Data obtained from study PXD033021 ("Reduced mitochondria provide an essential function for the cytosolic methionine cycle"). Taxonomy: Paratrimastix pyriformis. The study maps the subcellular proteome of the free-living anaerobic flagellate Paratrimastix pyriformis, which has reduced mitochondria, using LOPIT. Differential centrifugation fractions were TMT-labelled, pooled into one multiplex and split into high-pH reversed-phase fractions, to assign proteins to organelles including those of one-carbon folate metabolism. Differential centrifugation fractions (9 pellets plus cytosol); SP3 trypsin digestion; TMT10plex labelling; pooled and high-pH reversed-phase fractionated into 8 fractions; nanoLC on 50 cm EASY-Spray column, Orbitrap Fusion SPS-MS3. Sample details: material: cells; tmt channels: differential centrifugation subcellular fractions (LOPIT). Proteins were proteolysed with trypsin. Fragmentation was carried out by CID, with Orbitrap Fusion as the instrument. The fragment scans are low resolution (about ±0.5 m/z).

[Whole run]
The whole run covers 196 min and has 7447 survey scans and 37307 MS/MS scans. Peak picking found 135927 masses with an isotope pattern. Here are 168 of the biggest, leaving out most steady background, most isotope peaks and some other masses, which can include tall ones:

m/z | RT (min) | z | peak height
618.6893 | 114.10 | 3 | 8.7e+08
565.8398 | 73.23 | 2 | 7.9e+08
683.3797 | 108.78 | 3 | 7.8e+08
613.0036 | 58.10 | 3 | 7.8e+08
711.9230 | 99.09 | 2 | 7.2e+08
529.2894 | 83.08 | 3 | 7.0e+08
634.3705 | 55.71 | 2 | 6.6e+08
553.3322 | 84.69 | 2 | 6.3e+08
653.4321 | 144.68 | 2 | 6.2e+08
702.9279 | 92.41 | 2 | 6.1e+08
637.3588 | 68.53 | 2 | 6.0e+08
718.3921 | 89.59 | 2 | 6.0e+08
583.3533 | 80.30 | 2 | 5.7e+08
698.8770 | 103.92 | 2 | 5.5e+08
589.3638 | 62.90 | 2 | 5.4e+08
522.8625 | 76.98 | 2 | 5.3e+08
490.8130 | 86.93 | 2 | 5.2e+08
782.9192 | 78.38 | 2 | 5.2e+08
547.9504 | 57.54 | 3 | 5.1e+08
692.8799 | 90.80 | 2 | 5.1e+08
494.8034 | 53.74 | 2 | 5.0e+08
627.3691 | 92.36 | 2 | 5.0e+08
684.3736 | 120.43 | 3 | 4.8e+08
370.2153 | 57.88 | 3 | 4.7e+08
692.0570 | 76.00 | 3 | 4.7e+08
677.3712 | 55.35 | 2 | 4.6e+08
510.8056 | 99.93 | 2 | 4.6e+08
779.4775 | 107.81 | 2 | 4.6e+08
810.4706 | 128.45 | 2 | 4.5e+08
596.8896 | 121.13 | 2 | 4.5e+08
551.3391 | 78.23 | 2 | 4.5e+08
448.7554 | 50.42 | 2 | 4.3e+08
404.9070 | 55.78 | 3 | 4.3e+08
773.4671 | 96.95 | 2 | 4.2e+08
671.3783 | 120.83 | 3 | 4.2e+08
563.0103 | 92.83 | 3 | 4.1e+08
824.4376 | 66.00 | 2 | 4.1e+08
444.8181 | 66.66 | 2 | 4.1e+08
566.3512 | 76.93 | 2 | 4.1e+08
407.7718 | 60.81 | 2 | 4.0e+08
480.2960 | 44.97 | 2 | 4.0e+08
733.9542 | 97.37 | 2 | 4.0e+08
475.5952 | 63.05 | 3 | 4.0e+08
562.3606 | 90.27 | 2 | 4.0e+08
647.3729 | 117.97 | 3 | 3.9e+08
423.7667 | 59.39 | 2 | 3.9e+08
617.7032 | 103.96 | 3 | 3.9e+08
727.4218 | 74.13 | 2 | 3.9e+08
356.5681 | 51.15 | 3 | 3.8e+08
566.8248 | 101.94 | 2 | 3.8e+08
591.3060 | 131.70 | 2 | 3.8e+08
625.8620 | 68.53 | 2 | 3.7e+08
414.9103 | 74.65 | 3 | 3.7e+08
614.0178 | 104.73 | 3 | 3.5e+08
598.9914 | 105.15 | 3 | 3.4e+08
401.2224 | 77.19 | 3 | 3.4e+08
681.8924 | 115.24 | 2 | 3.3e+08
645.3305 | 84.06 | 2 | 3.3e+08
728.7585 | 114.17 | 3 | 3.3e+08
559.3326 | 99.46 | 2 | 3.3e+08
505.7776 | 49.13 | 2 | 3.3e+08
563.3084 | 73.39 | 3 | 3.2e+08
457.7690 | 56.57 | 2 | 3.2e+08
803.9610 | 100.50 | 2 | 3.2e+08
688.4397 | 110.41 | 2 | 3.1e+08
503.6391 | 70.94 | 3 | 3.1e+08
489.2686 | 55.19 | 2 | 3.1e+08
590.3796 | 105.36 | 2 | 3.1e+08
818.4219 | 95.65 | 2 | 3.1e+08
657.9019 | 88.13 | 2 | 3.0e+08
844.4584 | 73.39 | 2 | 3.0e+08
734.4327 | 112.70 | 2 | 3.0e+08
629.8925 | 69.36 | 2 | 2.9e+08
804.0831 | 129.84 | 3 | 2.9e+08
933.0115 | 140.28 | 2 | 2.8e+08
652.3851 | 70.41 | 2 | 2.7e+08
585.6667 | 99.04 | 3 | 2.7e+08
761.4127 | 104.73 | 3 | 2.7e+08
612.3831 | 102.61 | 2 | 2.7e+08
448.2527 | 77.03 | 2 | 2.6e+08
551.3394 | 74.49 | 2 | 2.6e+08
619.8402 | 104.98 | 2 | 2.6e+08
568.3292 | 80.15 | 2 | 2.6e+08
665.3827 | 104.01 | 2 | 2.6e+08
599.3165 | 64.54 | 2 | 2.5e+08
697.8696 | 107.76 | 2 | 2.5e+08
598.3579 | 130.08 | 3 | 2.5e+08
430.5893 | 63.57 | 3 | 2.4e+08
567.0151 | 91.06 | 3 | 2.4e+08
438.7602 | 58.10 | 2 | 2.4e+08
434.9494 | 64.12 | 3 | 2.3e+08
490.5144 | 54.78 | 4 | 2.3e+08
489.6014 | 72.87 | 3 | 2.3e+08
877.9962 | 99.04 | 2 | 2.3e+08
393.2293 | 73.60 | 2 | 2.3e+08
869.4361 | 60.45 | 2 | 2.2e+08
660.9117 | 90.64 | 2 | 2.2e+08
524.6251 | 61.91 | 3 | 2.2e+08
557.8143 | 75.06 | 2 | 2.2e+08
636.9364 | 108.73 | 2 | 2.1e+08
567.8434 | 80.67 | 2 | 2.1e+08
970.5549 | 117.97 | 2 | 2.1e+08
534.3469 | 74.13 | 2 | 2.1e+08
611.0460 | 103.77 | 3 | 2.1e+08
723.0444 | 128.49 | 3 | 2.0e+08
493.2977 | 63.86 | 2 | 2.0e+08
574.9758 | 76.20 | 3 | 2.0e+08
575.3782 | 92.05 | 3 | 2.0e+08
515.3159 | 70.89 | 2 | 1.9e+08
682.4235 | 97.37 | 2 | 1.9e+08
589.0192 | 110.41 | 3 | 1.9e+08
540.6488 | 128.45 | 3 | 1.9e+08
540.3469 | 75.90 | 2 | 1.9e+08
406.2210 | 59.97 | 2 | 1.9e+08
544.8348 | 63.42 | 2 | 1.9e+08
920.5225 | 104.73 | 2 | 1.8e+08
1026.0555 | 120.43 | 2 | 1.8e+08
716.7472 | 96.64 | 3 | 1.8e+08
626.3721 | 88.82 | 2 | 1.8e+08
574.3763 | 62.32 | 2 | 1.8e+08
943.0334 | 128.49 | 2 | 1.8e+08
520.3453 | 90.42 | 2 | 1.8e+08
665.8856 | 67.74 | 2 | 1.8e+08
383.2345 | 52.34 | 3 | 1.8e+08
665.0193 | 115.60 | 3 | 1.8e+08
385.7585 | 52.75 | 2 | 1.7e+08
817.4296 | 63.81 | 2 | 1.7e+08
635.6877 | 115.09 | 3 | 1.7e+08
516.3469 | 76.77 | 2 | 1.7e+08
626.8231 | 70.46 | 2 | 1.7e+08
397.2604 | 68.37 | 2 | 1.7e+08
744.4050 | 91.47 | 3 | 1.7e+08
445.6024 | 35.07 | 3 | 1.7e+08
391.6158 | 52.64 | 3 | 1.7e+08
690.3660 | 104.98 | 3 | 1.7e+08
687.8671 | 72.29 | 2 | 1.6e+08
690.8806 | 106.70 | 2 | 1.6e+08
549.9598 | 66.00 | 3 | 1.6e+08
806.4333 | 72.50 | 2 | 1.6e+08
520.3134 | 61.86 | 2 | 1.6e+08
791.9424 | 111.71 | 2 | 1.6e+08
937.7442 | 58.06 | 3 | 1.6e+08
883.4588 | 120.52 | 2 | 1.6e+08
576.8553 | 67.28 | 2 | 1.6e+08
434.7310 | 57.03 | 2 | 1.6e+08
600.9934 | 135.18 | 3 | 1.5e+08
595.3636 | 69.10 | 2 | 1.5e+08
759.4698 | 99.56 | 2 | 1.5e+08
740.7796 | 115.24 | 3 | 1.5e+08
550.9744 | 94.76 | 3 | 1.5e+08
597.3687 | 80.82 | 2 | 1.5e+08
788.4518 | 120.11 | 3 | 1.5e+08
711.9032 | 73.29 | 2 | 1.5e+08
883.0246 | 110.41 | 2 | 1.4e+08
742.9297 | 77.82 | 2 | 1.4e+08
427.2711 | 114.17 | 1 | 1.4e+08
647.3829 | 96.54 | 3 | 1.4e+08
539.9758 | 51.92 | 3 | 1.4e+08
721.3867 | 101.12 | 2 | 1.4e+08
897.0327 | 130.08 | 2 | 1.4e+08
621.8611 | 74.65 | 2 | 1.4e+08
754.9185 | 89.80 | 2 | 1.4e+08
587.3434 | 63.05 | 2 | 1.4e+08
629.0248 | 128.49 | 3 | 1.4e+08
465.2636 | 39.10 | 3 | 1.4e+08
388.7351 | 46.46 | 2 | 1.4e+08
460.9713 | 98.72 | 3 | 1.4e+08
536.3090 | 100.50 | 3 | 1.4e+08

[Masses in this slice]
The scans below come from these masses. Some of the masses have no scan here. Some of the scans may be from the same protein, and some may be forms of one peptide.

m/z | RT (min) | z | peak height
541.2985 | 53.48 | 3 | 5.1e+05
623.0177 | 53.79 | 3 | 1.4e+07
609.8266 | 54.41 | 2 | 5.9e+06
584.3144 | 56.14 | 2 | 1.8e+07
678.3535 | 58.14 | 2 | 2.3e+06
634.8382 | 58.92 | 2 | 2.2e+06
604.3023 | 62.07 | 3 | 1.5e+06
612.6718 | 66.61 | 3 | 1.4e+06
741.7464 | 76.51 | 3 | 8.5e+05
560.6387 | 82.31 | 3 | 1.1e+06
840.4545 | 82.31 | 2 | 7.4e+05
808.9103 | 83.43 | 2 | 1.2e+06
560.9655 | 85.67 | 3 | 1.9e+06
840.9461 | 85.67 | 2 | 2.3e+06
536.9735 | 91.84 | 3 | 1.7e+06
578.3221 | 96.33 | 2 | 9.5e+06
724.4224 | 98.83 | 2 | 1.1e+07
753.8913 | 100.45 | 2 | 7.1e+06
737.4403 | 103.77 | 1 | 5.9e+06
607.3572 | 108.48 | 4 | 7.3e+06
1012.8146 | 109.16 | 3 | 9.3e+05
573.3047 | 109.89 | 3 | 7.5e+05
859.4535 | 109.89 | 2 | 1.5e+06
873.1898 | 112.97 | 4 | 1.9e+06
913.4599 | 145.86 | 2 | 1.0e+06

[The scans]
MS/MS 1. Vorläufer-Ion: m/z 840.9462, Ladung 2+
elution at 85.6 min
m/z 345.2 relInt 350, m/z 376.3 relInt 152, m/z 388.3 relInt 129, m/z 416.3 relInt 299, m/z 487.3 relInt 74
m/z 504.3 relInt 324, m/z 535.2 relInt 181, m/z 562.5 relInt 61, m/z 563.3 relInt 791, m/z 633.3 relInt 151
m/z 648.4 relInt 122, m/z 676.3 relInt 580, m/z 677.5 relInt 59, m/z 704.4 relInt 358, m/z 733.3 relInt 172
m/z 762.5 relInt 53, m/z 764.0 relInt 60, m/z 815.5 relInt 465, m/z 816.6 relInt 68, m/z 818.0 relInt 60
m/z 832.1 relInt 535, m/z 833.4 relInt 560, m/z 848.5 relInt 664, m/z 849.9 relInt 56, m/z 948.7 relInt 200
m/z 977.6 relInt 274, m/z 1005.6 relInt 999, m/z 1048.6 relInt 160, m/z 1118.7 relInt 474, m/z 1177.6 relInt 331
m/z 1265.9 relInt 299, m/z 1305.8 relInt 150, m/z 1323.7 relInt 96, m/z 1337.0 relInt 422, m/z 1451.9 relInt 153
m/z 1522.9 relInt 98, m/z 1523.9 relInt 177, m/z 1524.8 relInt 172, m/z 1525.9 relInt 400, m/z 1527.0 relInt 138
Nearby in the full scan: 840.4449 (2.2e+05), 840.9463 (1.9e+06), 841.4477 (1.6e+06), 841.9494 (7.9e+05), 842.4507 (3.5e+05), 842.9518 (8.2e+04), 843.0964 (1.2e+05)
Matches: {"[+229.1629]-DAFIGDEAQ[+0.9840]QK[+229.1629]": "almost certain, 99%"}
From: Actin 2 (PAPYR_5869, A0ABQ8UGT6)
Peak labels:
b1+: 345.2
y1+: 376.3
a2+: 388.3
b2+: 416.3
y2-NH3+: 487.3
y2+: 504.3
a3+: 535.2
b3+: 563.3
y3+: 633.3
a4+: 648.4
b4+: 676.3
y4+: 704.4
b5+: 733.3
parent-H2O++: 832.1
y5+: 833.4
b6+: 848.5
y6+: 948.7
b7+: 977.6
y7+: 1005.6
b8+: 1048.6
y8+: 1118.7
b9+: 1177.6
y9+: 1265.9
b10+: 1305.8
y10+: 1337.0

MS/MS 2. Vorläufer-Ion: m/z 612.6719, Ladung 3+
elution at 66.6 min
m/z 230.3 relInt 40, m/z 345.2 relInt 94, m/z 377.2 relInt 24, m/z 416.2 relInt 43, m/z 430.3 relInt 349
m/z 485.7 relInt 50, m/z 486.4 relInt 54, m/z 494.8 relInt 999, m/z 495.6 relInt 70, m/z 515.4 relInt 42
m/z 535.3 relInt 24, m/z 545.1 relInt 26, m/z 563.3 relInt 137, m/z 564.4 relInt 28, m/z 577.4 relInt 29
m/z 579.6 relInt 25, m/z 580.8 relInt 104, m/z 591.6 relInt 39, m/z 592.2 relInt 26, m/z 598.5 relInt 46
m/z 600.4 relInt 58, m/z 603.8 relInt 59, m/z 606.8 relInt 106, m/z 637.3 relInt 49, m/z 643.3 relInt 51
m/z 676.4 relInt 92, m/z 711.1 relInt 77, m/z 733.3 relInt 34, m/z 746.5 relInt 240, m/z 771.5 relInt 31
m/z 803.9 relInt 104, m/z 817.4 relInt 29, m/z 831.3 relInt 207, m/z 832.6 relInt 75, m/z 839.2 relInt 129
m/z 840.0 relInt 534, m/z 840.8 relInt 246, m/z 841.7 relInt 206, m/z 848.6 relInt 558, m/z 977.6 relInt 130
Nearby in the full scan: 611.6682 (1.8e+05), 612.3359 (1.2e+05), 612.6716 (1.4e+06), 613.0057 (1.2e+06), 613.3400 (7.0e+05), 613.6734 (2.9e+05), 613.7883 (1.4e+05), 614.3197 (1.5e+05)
Relative to scan 1, this peptide measures about 155.12 Da heavier. The peaks in common include that scan's b1+, b2+, b3+, b4+, b5+, b6+ and b7+.
Matches: {"[+229.1629]-DAFIGDEAQQK[+229.1629]R": "almost certain, 99%"}
From: Actin 2 (PAPYR_5869, A0ABQ8UGT6)
Peak labels:
b1+: 345.2
b2+: 416.2
y5++: 430.3
y6++: 494.8
y2-NH3+: 515.4
a3+: 535.3
b3+: 563.3
b3+ iso1: 564.4
y8++: 580.8
parent-H2O+++: 606.8
y3-NH3+: 643.3
b4+: 676.4
y10++: 711.1
b5+: 733.3
y11++: 746.5
y4-NH3+: 771.5
b11++: 831.3
b6+: 848.6
b7+: 977.6

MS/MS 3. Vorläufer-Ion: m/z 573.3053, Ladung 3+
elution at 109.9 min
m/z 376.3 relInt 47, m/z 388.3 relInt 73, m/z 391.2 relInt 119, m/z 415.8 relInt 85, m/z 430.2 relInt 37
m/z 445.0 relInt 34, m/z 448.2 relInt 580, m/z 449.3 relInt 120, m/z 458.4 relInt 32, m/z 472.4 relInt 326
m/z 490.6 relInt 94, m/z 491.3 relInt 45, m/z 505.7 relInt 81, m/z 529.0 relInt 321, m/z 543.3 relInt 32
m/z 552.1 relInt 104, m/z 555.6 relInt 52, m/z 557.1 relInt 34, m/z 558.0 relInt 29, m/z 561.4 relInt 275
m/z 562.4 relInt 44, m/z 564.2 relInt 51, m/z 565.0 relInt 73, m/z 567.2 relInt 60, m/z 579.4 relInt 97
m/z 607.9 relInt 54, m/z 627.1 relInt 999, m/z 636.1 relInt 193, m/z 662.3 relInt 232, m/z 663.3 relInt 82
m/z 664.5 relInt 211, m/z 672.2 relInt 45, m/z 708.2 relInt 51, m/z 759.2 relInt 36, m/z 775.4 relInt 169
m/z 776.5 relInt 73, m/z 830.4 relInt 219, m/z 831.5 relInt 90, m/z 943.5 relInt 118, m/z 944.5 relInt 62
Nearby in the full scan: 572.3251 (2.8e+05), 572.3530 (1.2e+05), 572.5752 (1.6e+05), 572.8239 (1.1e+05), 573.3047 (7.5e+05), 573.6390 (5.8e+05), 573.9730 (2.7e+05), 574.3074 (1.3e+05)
Matches: {"[+229.1629]-EMPDGAIITLGSER": "almost certain, 99%"}
From: Actin 2 (PAPYR_5869, A0ABQ8UGT6)
Peak labels:
y7++: 388.3
y3+: 391.2
b6++: 415.8
y4-H2O+: 430.2
y4+: 448.2
y4+ iso1: 449.3
b7++: 472.4
b8++: 529.0
y5-H2O+: 543.3
y5+: 561.4
y5+ iso1: 562.4
b9++: 579.4
b10-H2O++: 627.1
b10++: 636.1
y6+: 662.3
y6+ iso1: 663.3
b11++: 664.5
b5+: 759.2
y7+: 775.4
y7+ iso1: 776.5
b6+: 830.4
b6+ iso1: 831.5
b7+: 943.5
b7+ iso1: 944.5

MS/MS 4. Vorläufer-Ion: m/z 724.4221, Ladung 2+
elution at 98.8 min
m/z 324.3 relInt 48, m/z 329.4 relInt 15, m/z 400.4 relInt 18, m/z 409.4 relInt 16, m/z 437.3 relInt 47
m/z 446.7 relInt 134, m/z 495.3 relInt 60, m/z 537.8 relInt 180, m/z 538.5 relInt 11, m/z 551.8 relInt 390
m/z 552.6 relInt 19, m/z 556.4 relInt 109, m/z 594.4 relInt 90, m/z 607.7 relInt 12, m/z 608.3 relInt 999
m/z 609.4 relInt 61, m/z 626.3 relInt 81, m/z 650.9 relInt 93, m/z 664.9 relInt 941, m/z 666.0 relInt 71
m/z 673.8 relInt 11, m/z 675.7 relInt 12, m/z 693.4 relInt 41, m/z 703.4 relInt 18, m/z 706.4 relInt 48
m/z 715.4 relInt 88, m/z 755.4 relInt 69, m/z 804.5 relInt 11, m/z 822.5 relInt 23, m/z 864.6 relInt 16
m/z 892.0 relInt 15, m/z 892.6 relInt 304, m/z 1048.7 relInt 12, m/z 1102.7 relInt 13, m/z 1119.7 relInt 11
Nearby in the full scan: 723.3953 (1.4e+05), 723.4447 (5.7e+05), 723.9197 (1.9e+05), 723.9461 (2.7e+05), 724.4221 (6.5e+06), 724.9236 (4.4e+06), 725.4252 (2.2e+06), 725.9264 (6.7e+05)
Matches: {"[+229.1629]-VAPEEHPILLT": "almost certain, 99%"}
From: Actin 2 (PAPYR_5869, A0ABQ8UGT6)
Peak labels:
b6++: 446.7
b7++: 495.3
b8++: 551.8
y5+: 556.4
b4-H2O+ or b9++: 608.3
b4+: 626.3
b10++: 664.9
y6+: 693.4
parent-H2O++: 715.4
b5+: 755.4
y7+: 822.5
b6+: 892.6

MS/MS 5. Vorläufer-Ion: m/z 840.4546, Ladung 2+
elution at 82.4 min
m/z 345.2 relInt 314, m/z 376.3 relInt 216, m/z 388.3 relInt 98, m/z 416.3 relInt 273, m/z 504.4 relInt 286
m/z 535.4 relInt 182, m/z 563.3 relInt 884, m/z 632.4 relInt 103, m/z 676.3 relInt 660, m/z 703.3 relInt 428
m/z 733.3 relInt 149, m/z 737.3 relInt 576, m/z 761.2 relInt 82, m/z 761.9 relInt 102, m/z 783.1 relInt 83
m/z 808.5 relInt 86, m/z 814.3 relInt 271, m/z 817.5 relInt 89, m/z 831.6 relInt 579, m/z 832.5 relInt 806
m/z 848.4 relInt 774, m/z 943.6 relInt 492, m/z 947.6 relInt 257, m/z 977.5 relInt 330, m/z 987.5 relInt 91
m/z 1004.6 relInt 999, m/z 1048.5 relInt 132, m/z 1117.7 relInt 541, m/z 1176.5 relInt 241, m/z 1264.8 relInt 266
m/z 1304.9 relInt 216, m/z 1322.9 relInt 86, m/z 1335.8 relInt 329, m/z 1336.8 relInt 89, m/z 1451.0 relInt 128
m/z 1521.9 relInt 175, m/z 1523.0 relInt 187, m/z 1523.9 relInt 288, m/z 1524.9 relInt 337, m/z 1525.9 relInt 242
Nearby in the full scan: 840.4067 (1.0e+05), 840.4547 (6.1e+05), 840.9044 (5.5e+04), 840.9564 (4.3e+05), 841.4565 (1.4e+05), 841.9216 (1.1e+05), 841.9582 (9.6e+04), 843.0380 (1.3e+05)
Relative to scan 1, the neutral mass is about 0.98 Da lighter. The peaks in common include scan 1's b3+, b4+, b5+, b6+, b7+, b8+, y1+ and y2+.
Matches: {"[+229.1629]-DAFIGDEAQQK[+229.1629]": "almost certain, 99%"}
From: Actin 2 (PAPYR_5869, A0ABQ8UGT6)
Peak labels:
b1+: 345.2
y1+: 376.3
a2+: 388.3
b2+: 416.3
y2+: 504.4
a3+: 535.4
b3+: 563.3
y3+: 632.4
b4+: 676.3
y4+: 703.3
b5+: 733.3
parent-H2O++: 831.6
y5+: 832.5
b6+: 848.4
y6+: 947.6
b7+: 977.5
y7-NH3+: 987.5
y7+: 1004.6
b8+: 1048.5
y8+: 1117.7
b9+: 1176.5
y9+: 1264.8
y10+: 1335.8
y10+ iso1: 1336.8

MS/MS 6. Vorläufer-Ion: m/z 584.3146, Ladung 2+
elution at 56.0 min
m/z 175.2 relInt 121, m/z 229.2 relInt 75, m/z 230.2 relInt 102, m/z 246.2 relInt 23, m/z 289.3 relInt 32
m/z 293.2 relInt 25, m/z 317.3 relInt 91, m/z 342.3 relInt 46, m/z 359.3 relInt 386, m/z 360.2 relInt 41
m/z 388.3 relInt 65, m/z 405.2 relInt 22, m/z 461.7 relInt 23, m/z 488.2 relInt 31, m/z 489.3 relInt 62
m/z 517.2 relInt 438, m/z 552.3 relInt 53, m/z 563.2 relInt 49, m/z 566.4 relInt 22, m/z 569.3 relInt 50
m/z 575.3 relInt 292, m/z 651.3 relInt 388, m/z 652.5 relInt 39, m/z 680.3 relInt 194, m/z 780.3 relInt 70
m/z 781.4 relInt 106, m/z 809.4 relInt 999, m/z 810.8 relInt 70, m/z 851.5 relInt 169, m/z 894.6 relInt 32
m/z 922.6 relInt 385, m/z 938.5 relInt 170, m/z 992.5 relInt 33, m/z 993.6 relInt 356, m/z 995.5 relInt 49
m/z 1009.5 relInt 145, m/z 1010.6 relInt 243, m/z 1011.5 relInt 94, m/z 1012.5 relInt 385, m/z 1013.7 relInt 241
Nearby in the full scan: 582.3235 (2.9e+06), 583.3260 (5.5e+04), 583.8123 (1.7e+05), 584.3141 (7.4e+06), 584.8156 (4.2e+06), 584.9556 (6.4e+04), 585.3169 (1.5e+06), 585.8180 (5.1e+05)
Matches: {"[+229.1629]-SAEYEIAR": "almost certain, 99%"}
From: Actin 2 (PAPYR_5869, A0ABQ8UGT6)
Peak labels:
y1+: 175.2
y2-NH3+: 229.2
y2+: 246.2
a1+: 289.3
b1+: 317.3
y3-NH3+: 342.3
y3+: 359.3
b2+: 388.3
y4+: 488.2
a3+: 489.3
b3+: 517.2
parent-H2O++: 575.3
y5+: 651.3
b4+: 680.3
y6+: 780.3
a5+: 781.4
b5+: 809.4
y7+: 851.5
a6+: 894.6
b6+: 922.6
b7+: 993.6

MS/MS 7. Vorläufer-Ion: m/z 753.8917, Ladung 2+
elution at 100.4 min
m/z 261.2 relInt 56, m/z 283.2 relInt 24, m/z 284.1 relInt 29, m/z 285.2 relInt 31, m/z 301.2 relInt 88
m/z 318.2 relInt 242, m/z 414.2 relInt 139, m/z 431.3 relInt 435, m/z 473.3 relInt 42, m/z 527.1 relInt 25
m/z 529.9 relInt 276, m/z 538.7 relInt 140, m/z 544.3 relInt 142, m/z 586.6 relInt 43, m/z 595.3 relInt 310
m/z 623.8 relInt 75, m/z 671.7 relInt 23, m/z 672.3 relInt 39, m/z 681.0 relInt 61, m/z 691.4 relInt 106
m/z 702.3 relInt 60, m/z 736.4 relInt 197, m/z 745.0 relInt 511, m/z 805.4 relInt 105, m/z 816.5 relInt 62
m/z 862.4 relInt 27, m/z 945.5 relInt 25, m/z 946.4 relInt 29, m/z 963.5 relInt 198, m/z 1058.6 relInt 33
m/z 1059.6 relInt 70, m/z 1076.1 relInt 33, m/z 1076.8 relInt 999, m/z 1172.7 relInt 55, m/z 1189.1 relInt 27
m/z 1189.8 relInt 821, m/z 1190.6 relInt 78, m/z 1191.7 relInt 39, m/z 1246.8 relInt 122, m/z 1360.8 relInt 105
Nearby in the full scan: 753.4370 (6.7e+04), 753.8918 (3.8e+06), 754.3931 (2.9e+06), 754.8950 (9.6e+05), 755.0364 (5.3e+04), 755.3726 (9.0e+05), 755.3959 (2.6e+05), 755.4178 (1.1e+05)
Matches: {"[+229.1629]-GQEFNGTIIGNQ": "almost certain, 99%"}
From: Uridylate kinase (PAPYR_3093, A0ABQ8UTF8)
Peak labels:
y2+: 261.2
y3-NH3+: 301.2
y3+: 318.2
y4-NH3+: 414.2
y4+: 431.3
y5+ or b3+: 544.3
b4+: 691.4
y7+: 702.3
parent-H2O++: 745.0
b5+: 805.4
y8+: 816.5
b6+: 862.4
y9+ or b7+: 963.5
b8-H2O+: 1058.6
b8-NH3+: 1059.6
b8+: 1076.8
b9-NH3+: 1172.7
b9+: 1189.8
b9+ iso1: 1190.6
b10+: 1246.8
b11+: 1360.8

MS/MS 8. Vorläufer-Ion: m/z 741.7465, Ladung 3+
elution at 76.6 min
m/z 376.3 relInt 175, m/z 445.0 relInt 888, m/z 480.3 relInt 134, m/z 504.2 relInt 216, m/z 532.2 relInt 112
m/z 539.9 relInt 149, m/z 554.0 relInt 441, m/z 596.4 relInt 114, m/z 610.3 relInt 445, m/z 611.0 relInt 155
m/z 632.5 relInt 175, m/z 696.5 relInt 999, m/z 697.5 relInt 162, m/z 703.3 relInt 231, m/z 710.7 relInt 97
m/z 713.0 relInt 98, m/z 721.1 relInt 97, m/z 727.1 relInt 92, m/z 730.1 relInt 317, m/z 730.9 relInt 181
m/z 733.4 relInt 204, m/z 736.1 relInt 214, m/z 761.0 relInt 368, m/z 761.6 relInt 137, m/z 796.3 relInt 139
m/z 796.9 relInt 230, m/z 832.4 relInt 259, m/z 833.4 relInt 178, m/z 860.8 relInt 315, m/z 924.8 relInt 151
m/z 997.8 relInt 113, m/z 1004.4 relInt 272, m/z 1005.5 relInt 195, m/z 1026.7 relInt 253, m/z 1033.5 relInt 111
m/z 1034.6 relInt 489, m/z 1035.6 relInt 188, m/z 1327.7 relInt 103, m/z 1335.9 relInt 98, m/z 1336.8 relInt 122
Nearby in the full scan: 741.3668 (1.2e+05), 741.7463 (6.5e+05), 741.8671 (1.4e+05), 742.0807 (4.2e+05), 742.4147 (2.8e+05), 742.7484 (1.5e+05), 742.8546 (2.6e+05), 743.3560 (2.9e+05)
Compared with scan 5, the neutral mass is about 543.32 Da heavier. Shared peaks include scan 5's y1+, y2+, y4+, y5+ and y7+.
Matches: {"[+229.1629]-GEK[+229.1629]DAFIGDEAQQK[+229.1629]": "almost certain, 99%"}
From: Actin 2 (PAPYR_5869, A0ABQ8UGT6)
Peak labels:
y1+: 376.3
b4++: 445.0
b5++: 480.3
y2+: 504.2
b6++: 554.0
b7++: 610.3
b9++: 696.5
y4+: 703.3
b10++: 761.0
b11++: 796.3
y5+: 832.4
y5+ iso1: 833.4
b12++: 860.8
b13++: 924.8
y7+: 1004.4
y7+ iso1: 1005.5

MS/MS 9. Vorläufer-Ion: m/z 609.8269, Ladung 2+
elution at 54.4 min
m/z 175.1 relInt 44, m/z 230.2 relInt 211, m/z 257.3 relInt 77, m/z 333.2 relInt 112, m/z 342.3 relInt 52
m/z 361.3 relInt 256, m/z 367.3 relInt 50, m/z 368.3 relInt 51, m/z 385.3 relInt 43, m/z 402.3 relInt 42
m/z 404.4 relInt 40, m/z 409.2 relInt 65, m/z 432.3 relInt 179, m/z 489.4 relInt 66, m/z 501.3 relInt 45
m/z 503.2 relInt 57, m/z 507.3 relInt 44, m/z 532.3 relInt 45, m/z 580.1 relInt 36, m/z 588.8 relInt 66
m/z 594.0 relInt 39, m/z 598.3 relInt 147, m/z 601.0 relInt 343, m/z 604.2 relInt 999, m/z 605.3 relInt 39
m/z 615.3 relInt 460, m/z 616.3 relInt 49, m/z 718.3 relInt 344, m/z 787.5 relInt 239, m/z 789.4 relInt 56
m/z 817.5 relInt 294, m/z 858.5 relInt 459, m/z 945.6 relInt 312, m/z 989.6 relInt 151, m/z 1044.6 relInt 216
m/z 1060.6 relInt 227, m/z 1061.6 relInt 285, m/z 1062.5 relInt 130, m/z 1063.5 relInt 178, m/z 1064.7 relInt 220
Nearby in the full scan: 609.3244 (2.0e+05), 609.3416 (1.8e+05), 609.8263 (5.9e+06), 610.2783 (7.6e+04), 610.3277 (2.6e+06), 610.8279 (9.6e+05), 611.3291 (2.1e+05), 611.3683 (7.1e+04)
Matches: {"[+229.1629]-MAGDNVQVR": "almost certain, 99%"}
From: Uncharacterized protein (PAPYR_10268, A0ABQ8U6G0)
Peak labels:
y1+: 175.1
y2-NH3+: 257.3
a1+: 333.2
b1+: 361.3
y3+: 402.3
a2+: 404.4
b2+: 432.3
b3+: 489.4
y4+: 501.3
parent-H2O++: 601.0
b4+: 604.2
b4+ iso1: 605.3
y5+: 615.3
y5+ iso1: 616.3
b5+: 718.3
y7+: 787.5
a6+: 789.4
b6+: 817.5
y8+: 858.5
b7+: 945.6
b8+: 1044.6

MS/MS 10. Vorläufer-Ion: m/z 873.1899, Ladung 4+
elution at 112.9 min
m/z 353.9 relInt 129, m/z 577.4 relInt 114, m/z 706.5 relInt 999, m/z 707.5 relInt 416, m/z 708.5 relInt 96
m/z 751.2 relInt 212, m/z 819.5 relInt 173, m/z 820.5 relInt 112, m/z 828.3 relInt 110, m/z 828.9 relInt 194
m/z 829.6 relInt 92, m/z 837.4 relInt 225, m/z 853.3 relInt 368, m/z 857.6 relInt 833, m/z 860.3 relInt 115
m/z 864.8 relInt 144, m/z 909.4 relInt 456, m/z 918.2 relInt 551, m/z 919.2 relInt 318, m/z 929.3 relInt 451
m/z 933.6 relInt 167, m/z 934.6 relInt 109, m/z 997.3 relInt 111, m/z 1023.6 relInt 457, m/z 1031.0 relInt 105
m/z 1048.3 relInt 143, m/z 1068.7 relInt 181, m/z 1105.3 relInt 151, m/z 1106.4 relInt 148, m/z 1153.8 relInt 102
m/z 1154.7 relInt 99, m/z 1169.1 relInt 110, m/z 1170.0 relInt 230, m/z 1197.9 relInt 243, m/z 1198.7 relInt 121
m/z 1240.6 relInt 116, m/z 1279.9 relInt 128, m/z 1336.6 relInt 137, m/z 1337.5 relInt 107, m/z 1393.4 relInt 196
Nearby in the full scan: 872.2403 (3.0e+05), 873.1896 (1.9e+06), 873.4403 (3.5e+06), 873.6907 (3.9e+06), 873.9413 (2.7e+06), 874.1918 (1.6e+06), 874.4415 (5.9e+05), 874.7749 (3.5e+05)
Matches: {"[+229.1629]-TTGMVM[+15.9949]DSGDGVTHTVPIYEGYNLPHAILR": "about even, 45%", "[+229.1629]-TTGM[+15.9949]VMDSGDGVTHTVPIYEGYNLPHAILR": "about even, 45%"}
From: Actin 2 (PAPYR_5869, A0ABQ8UGT6)
Peak labels (first sequence):
y6++: 353.9
y10++: 577.4
y6+: 706.5
y6+ iso1: 707.5
y7+: 819.5
y7+ iso1: 820.5
y23+++: 837.4
b16++: 918.2
y8+: 933.6
y8+ iso1: 934.6
y17++: 997.3
b8+ or b28+++: 1068.7
y10+: 1153.8
b20++: 1169.1
b21++: 1197.9
b10+: 1240.6
b23++: 1336.6

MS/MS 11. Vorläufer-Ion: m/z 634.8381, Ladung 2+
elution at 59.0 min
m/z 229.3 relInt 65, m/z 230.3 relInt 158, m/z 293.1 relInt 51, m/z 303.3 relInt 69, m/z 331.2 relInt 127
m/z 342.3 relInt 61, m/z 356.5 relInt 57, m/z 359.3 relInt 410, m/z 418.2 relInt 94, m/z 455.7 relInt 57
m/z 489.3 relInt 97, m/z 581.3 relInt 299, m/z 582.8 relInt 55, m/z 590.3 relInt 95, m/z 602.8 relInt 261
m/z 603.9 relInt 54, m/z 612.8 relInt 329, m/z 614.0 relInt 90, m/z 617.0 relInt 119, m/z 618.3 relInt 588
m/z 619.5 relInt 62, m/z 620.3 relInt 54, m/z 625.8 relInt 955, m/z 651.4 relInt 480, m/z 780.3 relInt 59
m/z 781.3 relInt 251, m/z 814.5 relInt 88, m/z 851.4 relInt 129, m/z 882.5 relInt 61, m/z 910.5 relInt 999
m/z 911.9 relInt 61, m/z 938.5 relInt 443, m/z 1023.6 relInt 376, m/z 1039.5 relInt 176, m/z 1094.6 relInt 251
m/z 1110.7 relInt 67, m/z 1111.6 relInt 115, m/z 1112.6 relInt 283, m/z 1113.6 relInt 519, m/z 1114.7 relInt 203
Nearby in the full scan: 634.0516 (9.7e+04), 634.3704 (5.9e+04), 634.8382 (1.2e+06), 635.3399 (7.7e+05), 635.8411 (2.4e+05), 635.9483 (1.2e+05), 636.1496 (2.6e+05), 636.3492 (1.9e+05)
Compared with scan 6, this peptide measures about 101.05 Da heavier. Recurring here: that scan's y3+, y5+, y6+ and y7+. Moved by the same mass: that scan's b1+ to 418.2 (b2+ here), b2+ to 489.3 (b3+ here), b3+ to 618.3 (b4+ here), b4+ to 781.3 (b5+ here), b5+ to 910.5 (b6+ here).
Matches: {"[+229.1629]-TSAEYEIAR": "almost certain, 99%"}
From: Actin 2 (PAPYR_5869, A0ABQ8UGT6)
Peak labels:
y2-NH3+: 229.3
a1+: 303.3
b1+: 331.2
y3-NH3+: 342.3
y3+: 359.3
b2+: 418.2
b3+: 489.3
b4+: 618.3
b4+ iso1: 619.5
parent-H2O++: 625.8
y5+: 651.4
y6+: 780.3
b5+: 781.3
y7+: 851.4
a6+: 882.5
b6+: 910.5
y8+: 938.5
b7+: 1023.6
b8+: 1094.6

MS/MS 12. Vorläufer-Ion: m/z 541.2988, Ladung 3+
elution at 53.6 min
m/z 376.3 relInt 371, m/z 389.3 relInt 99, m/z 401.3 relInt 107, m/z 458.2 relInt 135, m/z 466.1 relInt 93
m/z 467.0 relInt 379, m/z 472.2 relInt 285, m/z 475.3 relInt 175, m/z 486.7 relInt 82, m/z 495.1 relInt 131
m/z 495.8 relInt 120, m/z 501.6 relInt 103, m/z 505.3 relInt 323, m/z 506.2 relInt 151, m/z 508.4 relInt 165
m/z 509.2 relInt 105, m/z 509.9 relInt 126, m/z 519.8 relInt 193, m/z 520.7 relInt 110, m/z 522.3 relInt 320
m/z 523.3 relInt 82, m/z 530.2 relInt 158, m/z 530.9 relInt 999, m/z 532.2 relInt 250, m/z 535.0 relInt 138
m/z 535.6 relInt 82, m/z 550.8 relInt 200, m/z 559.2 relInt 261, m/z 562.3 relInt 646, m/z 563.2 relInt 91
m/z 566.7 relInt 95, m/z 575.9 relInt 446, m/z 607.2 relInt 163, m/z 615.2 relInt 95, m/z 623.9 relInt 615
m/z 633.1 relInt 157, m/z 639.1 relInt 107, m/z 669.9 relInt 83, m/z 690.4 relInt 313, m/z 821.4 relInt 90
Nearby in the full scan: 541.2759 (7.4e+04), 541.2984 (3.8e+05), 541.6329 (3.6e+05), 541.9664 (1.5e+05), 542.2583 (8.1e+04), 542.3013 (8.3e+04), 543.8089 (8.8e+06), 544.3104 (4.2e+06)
Matches: {"NK[+229.1629]PTMMGAGEK[+229.1629]": "almost certain, 98%"}
From: Actin 2 (PAPYR_5869, A0ABQ8UGT6)
Peak labels:
y1+: 376.3
b5++: 401.3
b6++: 467.0
b2+: 472.2
b7++: 495.8
y2+: 505.3
b8++: 530.9
parent-H2O+++: 535.6
b9++: 559.2
y3+: 562.3
y3+ iso1: 563.2
y9++: 575.9
b10++: 623.9
y5+: 690.4
y6+: 821.4

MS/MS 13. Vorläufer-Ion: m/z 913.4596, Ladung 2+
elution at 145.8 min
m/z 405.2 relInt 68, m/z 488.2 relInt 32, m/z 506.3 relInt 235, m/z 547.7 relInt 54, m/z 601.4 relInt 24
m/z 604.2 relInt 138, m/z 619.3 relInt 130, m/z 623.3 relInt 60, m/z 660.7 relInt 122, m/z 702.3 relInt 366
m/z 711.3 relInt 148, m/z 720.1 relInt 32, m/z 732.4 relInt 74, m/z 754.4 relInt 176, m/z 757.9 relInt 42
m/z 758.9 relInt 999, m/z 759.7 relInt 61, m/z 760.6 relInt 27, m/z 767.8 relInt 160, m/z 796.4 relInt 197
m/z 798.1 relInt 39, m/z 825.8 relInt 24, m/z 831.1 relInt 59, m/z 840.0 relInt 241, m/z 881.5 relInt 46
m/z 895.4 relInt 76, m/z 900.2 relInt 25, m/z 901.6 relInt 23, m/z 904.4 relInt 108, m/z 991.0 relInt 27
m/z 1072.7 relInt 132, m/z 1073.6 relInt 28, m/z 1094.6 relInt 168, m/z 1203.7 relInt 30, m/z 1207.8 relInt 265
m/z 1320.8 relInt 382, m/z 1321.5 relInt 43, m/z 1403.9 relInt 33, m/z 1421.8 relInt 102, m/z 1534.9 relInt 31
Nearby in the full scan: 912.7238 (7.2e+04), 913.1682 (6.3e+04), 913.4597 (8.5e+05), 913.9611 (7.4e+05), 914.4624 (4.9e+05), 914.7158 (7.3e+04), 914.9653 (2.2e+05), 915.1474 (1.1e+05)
Matches: {"[+229.1629]-TYEMPDGAIITLGSE": "almost certain, 99%"}
From: Actin 2 (PAPYR_5869, A0ABQ8UGT6)
Peak labels:
y4+: 405.2
y5+: 506.3
y6-H2O+: 601.4
y6+: 619.3
b3+: 623.3
y7+: 732.4
b4+: 754.4
parent-H2O++: 904.4
y11+: 1072.7
y11+ iso1: 1073.6
b8+: 1094.6
y12+: 1203.7
b9+: 1207.8
b10+: 1320.8
b11-H2O+: 1403.9
b11+: 1421.8
b12+: 1534.9

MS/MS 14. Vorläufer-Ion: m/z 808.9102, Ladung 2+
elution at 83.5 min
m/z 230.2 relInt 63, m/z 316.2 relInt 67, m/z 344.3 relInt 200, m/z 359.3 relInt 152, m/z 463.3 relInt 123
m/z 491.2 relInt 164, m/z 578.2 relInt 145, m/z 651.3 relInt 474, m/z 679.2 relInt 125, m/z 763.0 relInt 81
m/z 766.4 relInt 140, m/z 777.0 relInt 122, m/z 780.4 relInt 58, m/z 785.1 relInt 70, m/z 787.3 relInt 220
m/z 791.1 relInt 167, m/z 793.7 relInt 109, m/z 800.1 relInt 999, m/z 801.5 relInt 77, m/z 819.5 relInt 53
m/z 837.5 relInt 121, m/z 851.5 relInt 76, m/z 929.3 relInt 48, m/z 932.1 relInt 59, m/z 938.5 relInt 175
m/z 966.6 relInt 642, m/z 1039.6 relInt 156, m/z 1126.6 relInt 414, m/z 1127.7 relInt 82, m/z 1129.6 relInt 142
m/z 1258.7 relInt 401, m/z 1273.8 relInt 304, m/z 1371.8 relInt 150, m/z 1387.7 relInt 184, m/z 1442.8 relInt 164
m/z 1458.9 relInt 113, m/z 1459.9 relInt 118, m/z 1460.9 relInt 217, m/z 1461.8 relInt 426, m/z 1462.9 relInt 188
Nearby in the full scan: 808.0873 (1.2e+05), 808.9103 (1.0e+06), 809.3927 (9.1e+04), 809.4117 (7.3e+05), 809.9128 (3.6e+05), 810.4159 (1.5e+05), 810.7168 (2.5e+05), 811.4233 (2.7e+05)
Compared with scan 11, the neutral mass is about 348.14 Da heavier. Shared peaks include scan 11's y3+, y5+, y6+, y7+ and y8+. Shifted by that mass: scan 11's b1+ to 679.2 (b4+ here), b2+ to 766.4 (b5+ here), b3+ to 837.5 (b6+ here), b4+ to 966.6 (b7+ here), b5+ to 1129.6 (b8+ here).
Matches: {"[+229.1629]-NFSTSAEYEIAR": "almost certain, 99%"}
From: Actin 2 (PAPYR_5869, A0ABQ8UGT6)
Peak labels:
a1+: 316.2
b1+: 344.3
y3+: 359.3
a2+: 463.3
b2+: 491.2
b3+: 578.2
y5+: 651.3
b4+: 679.2
b5+: 766.4
y6+: 780.4
parent-H2O++: 800.1
b6-H2O+: 819.5
b6+: 837.5
y7+: 851.5
y8+: 938.5
b7+: 966.6
y9+: 1039.6
y10+: 1126.6
y10+ iso1: 1127.7
b8+: 1129.6
b9+: 1258.7
y11+: 1273.8
b10+: 1371.8
b11+: 1442.8

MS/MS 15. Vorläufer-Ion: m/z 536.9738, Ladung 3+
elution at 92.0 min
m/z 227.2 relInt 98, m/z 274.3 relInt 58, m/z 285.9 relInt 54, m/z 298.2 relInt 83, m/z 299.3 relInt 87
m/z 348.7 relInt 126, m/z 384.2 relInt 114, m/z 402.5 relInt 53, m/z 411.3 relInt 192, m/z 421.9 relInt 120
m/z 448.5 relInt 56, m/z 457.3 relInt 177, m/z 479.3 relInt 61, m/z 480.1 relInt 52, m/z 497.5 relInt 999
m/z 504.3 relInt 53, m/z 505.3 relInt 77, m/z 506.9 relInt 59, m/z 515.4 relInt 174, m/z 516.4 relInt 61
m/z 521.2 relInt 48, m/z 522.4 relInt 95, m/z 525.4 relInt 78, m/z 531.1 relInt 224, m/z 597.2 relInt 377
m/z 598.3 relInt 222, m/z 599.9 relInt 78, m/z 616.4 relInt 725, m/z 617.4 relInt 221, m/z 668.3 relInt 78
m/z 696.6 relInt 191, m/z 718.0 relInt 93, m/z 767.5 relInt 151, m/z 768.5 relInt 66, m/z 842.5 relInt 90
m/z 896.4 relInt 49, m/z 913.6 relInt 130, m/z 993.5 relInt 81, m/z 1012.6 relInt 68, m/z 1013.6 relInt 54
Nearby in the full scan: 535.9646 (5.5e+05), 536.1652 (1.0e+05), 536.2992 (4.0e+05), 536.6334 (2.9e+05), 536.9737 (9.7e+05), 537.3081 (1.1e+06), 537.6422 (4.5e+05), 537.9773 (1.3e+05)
Matches: {"[+229.1629]-ATLTPEAVWHVR": "almost certain, 99%"}
From: Uncharacterized protein (PAPYR_10268, A0ABQ8U6G0)
Peak labels:
y2+: 274.3
y4++: 299.3
y5++: 348.7
y6++ or b2-H2O+: 384.2
b2+: 402.5
y3+: 411.3
b6++: 421.9
b7++: 457.3
y8++: 497.5
b8++: 506.9
b3+: 515.4
b3+ iso1: 516.4
parent-H2O+++: 531.1
y4+: 597.2
b9++: 599.9
b4+: 616.4
b4+ iso1: 617.4
b10++: 668.3
y5+: 696.6
b11++: 718.0
y6+: 767.5
y6+ iso1: 768.5
b6+: 842.5
y7+: 896.4
b7+: 913.6
y8+: 993.5
b8+: 1012.6
b8+ iso1: 1013.6

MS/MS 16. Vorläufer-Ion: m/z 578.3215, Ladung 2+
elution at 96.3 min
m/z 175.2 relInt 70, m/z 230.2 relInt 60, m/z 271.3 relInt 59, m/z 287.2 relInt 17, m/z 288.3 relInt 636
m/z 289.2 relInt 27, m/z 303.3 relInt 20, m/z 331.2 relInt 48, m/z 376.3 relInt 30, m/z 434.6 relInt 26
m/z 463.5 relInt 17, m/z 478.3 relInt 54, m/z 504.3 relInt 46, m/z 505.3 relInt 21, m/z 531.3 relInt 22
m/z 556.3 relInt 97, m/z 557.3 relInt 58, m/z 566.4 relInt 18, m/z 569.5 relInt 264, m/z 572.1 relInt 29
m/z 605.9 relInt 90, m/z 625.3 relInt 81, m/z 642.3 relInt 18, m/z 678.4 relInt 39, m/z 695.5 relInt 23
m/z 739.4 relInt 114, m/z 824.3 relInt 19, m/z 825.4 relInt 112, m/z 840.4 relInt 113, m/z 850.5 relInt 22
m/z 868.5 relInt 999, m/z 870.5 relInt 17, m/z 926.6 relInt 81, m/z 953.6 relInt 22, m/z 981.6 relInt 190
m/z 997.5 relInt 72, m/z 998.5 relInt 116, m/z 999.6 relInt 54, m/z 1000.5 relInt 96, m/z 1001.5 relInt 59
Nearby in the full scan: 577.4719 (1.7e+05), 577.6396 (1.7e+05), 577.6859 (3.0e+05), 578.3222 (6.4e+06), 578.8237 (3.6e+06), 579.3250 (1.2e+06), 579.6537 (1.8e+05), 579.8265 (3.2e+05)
Matches: {"[+229.1629]-TFFNELR": "almost certain, 99%"}
From: Actin 2 (PAPYR_5869, A0ABQ8UGT6)
Peak labels:
y1+: 175.2
y2-NH3+: 271.3
y2+: 288.3
a1+: 303.3
b1+: 331.2
b2+: 478.3
y4+: 531.3
parent-H2O++: 569.5
b3+: 625.3
y5+: 678.4
b4+: 739.4
y6+: 825.4
a5+: 840.4
b5-H2O+: 850.5
b5+: 868.5
b6+: 981.6

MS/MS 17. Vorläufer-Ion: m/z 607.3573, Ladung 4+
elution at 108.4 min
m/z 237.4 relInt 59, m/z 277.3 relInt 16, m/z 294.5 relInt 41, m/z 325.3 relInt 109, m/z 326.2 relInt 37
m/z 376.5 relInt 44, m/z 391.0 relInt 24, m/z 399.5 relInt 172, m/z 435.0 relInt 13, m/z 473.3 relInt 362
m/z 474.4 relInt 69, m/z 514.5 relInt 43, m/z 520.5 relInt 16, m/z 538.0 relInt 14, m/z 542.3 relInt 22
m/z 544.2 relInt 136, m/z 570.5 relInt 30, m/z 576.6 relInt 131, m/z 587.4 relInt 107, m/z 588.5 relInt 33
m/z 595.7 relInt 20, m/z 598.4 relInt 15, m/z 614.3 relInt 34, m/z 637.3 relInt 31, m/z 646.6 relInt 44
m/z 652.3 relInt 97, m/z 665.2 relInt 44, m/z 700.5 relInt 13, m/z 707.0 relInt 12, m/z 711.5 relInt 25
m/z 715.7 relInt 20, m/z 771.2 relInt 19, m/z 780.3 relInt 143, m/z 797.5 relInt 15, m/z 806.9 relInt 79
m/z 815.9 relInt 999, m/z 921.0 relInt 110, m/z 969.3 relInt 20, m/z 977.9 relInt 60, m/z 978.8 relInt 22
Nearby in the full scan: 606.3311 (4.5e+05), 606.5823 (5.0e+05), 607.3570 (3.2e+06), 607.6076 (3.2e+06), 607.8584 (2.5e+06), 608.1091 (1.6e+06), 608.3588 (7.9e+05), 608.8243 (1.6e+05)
Matches: {"[+229.1629]-VAPEEHPILLTEAPLNPK[+229.1629]": "highly likely, 90%"}
From: Actin 2 (PAPYR_5869, A0ABQ8UGT6)
Peak labels:
y2++: 237.4
y3++: 294.5
y1+: 376.5
y5++: 399.5
y2+: 473.3
y2+ iso1: 474.4
y3+: 587.4
y3+ iso1: 588.5
b10++: 665.2
y4+: 700.5
b12++ or y5-NH3+: 780.3
b13++: 815.9
b15++: 921.0
b16++: 977.9

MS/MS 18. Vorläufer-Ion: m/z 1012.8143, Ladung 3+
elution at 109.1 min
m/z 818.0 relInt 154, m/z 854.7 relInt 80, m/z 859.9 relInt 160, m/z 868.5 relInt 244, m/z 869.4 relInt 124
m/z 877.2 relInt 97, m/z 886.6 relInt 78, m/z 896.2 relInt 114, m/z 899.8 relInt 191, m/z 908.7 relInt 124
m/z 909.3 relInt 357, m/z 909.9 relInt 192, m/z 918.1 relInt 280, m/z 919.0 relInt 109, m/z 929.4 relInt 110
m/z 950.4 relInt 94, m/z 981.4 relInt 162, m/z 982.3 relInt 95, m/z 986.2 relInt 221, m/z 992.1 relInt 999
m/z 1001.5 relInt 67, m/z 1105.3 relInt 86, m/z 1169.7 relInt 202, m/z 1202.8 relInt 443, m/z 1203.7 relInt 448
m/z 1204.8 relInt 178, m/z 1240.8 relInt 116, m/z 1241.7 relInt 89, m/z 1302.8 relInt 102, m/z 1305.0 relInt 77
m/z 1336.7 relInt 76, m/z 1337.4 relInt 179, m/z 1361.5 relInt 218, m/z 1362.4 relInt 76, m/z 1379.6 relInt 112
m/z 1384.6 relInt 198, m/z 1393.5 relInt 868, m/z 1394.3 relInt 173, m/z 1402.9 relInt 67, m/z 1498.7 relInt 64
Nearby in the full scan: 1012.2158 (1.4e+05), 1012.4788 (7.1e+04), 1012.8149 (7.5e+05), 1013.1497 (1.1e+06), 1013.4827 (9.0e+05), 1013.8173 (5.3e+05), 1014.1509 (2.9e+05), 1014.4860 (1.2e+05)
Matches: {"[+229.1629]-TTGM[+15.9949]VMDSGDGVTHTVPIYEGYNLPH": "about even, 45%", "[+229.1629]-TTGMVM[+15.9949]DSGDGVTHTVPIYEGYNLPH": "about even, 45%"}
From: Actin 2 (PAPYR_5869, A0ABQ8UGT6)
Peak labels (first sequence):
b14++: 818.0
b15++: 868.5
b16-H2O++: 909.3
b16++: 918.1
b7+: 981.4
b7+ iso1: 982.3
y10+: 1202.8
b10+: 1240.8
b10+ iso1: 1241.7
y12+: 1402.9

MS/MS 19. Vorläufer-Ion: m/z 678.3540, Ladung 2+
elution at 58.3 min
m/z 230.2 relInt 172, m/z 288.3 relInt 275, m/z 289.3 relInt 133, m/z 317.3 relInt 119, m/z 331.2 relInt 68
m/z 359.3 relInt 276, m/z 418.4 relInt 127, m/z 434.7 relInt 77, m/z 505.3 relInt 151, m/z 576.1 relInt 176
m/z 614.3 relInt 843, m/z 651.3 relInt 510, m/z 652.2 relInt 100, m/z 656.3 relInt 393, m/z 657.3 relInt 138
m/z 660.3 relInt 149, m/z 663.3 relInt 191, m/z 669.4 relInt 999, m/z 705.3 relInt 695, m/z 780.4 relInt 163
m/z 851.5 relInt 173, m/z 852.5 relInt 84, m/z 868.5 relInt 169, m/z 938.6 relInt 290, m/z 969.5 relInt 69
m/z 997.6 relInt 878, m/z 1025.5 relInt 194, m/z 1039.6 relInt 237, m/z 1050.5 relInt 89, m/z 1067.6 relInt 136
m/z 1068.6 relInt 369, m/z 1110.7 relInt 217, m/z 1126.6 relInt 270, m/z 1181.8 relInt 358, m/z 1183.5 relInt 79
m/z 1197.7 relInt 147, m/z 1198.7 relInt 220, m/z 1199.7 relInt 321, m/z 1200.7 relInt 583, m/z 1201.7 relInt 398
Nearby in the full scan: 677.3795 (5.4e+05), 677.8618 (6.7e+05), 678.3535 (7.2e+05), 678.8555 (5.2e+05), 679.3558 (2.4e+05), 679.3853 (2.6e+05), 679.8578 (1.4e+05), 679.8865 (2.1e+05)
Compared with scan 11, the neutral mass is about 87.03 Da heavier. The peaks in common include that scan's y3+, y5+, y6+, y7+ and y8+. Moved by the same mass: that scan's b1+ to 418.4 (b2+ here), b2+ to 505.3 (b3+ here), b4+ to 705.3 (b5+ here), b5+ to 868.5 (b6+ here), b6+ to 997.6 (b7+ here).
Matches: {"[+229.1629]-STSAEYEIAR": "almost certain, 99%"}
From: Actin 2 (PAPYR_5869, A0ABQ8UGT6)
Peak labels:
b1+: 317.3
y3+: 359.3
b2+: 418.4
b3+: 505.3
y5+: 651.3
y5+ iso1: 652.2
parent-H2O++: 669.4
b5+: 705.3
y6+: 780.4
y7+: 851.5
y7+ iso1: 852.5
b6+: 868.5
y8+: 938.6
a7+: 969.5
b7+: 997.6
y9+: 1039.6
b8+: 1110.7
b9+: 1181.8

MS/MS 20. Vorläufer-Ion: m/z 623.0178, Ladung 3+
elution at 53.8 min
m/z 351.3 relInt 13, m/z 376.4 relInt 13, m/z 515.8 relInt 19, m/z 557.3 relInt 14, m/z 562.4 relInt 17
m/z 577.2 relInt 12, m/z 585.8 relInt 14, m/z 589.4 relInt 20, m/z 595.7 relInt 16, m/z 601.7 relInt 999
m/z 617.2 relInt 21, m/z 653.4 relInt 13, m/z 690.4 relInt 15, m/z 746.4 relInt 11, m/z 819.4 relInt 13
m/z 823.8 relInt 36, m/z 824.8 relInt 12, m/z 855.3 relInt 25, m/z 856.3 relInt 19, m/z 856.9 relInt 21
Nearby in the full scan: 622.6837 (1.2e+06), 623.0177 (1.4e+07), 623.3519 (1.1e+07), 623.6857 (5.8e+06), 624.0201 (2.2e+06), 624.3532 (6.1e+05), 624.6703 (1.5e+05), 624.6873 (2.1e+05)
Matches: {"[+229.1629]-NK[+229.1629]PTMM[+15.9949]GAGEK[+229.1629]": "more likely than not, 75%", "[+229.1629]-NK[+229.1629]PTM[+15.9949]MGAGEK[+229.1629]": "less likely, 15%"}
From: Actin 2 (PAPYR_5869, A0ABQ8UGT6)
Peak labels (first sequence):
parent-H2O+++: 617.2

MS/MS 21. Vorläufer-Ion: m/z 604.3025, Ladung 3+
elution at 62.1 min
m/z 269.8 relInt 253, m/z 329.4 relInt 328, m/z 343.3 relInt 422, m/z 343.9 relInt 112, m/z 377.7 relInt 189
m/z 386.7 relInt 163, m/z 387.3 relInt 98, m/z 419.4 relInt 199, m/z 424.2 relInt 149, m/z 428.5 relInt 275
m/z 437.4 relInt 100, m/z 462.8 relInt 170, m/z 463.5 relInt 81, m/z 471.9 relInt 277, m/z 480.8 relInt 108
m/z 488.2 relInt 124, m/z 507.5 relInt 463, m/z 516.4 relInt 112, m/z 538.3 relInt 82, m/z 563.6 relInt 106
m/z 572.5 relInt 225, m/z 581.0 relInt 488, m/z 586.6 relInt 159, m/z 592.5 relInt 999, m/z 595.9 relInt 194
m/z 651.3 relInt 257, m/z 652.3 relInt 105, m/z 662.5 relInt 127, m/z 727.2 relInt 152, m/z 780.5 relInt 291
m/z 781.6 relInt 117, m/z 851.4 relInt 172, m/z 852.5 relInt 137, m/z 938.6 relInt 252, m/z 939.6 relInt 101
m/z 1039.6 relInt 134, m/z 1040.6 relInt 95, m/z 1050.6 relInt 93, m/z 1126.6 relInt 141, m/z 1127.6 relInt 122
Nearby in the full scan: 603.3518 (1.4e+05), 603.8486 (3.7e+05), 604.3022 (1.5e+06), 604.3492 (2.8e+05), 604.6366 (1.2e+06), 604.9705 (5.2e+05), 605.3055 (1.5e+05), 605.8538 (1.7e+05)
Compared with scan 14, this peptide measures about 194.08 Da heavier. Shared peaks include scan 14's y5+, y6+, y7+, y8+, y9+ and y10+. Shifted by that mass: that scan's b1+ to 538.3 (b3+ here).
Matches: {"[+229.1629]-GHNFSTSAEYEIAR": "almost certain, 99%"}
From: Actin 2 (PAPYR_5869, A0ABQ8UGT6)
Peak labels:
b3++: 269.8
b4++: 343.3
b5++: 386.7
b2+: 424.2
b6++: 437.4
b7-H2O++: 471.9
b7++: 480.8
y4+: 488.2
b8-H2O++: 507.5
b8++: 516.4
b3+: 538.3
b9++: 581.0
y5+: 651.3
y5+ iso1: 652.3
b10++: 662.5
b11++: 727.2
y6+: 780.5
y6+ iso1: 781.6
y7+: 851.4
y8+: 938.6
y8+ iso1: 939.6
y9+: 1039.6
y9+ iso1: 1040.6
y10+: 1126.6
y10+ iso1: 1127.6

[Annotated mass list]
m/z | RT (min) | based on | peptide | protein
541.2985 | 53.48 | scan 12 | NK[+229.1629]PTMMGAGEK[+229.1629] | Actin 2 (A0ABQ8UGT6)
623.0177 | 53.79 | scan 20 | [+229.1629]-NK[+229.1629]PTMM[+15.9949]GAGEK[+229.1629] (site uncertain) | Actin 2 (A0ABQ8UGT6)
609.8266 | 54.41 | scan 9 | [+229.1629]-MAGDNVQVR | Uncharacterized protein (A0ABQ8U6G0)
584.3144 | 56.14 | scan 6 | [+229.1629]-SAEYEIAR | Actin 2 (A0ABQ8UGT6)
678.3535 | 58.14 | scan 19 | [+229.1629]-STSAEYEIAR | Actin 2 (A0ABQ8UGT6)
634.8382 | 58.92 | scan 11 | [+229.1629]-TSAEYEIAR | Actin 2 (A0ABQ8UGT6)
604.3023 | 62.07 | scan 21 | [+229.1629]-GHNFSTSAEYEIAR | Actin 2 (A0ABQ8UGT6)
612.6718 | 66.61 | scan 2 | [+229.1629]-DAFIGDEAQQK[+229.1629]R | Actin 2 (A0ABQ8UGT6)
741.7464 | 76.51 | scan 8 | [+229.1629]-GEK[+229.1629]DAFIGDEAQQK[+229.1629] | Actin 2 (A0ABQ8UGT6)
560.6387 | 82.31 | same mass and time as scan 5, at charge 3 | [+229.1629]-DAFIGDEAQQK[+229.1629] | Actin 2 (A0ABQ8UGT6)
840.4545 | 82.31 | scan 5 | [+229.1629]-DAFIGDEAQQK[+229.1629] | Actin 2 (A0ABQ8UGT6)
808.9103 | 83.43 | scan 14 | [+229.1629]-NFSTSAEYEIAR | Actin 2 (A0ABQ8UGT6)
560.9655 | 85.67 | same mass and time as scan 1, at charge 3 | [+229.1629]-DAFIGDEAQ[+0.9840]QK[+229.1629] | Actin 2 (A0ABQ8UGT6)
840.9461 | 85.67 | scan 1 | [+229.1629]-DAFIGDEAQ[+0.9840]QK[+229.1629] | Actin 2 (A0ABQ8UGT6)
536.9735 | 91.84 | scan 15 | [+229.1629]-ATLTPEAVWHVR | Uncharacterized protein (A0ABQ8U6G0)
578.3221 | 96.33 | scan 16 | [+229.1629]-TFFNELR | Actin 2 (A0ABQ8UGT6)
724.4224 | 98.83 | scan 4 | [+229.1629]-VAPEEHPILLT | Actin 2 (A0ABQ8UGT6)
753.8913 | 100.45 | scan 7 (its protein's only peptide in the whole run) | [+229.1629]-GQEFNGTIIGNQ | Uridylate kinase (A0ABQ8UTF8) (rests on one peptide)
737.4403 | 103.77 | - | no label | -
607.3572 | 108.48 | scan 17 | [+229.1629]-VAPEEHPILLTEAPLNPK[+229.1629] | Actin 2 (A0ABQ8UGT6)
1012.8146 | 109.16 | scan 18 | [+229.1629]-TTGM[+15.9949]VMDSGDGVTHTVPIYEGYNLPH (site uncertain) | Actin 2 (A0ABQ8UGT6)
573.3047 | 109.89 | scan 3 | [+229.1629]-EMPDGAIITLGSER | Actin 2 (A0ABQ8UGT6)
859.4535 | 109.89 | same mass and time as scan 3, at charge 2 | [+229.1629]-EMPDGAIITLGSER | Actin 2 (A0ABQ8UGT6)
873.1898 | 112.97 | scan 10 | [+229.1629]-TTGMVM[+15.9949]DSGDGVTHTVPIYEGYNLPHAILR (site uncertain) | Actin 2 (A0ABQ8UGT6)
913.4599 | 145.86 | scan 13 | [+229.1629]-TYEMPDGAIITLGSE | Actin 2 (A0ABQ8UGT6)

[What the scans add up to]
- Scans 1, 2, 3, 4, 5, 6, 8, 10, 11, 12, 13, 14, 16, 17, 18, 19, 20 and 21: 16 peptides of Actin 2 (PAPYR_5869, A0ABQ8UGT6). These scans cover residues 127-149, 176-200, 235-264, 284-297 and 326-341 of its 462 residues.
- Scans 9 and 15: 2 peptides of Uncharacterized protein (PAPYR_10268, A0ABQ8U6G0). These scans cover residues 161-169 and 222-233 of its 238 residues.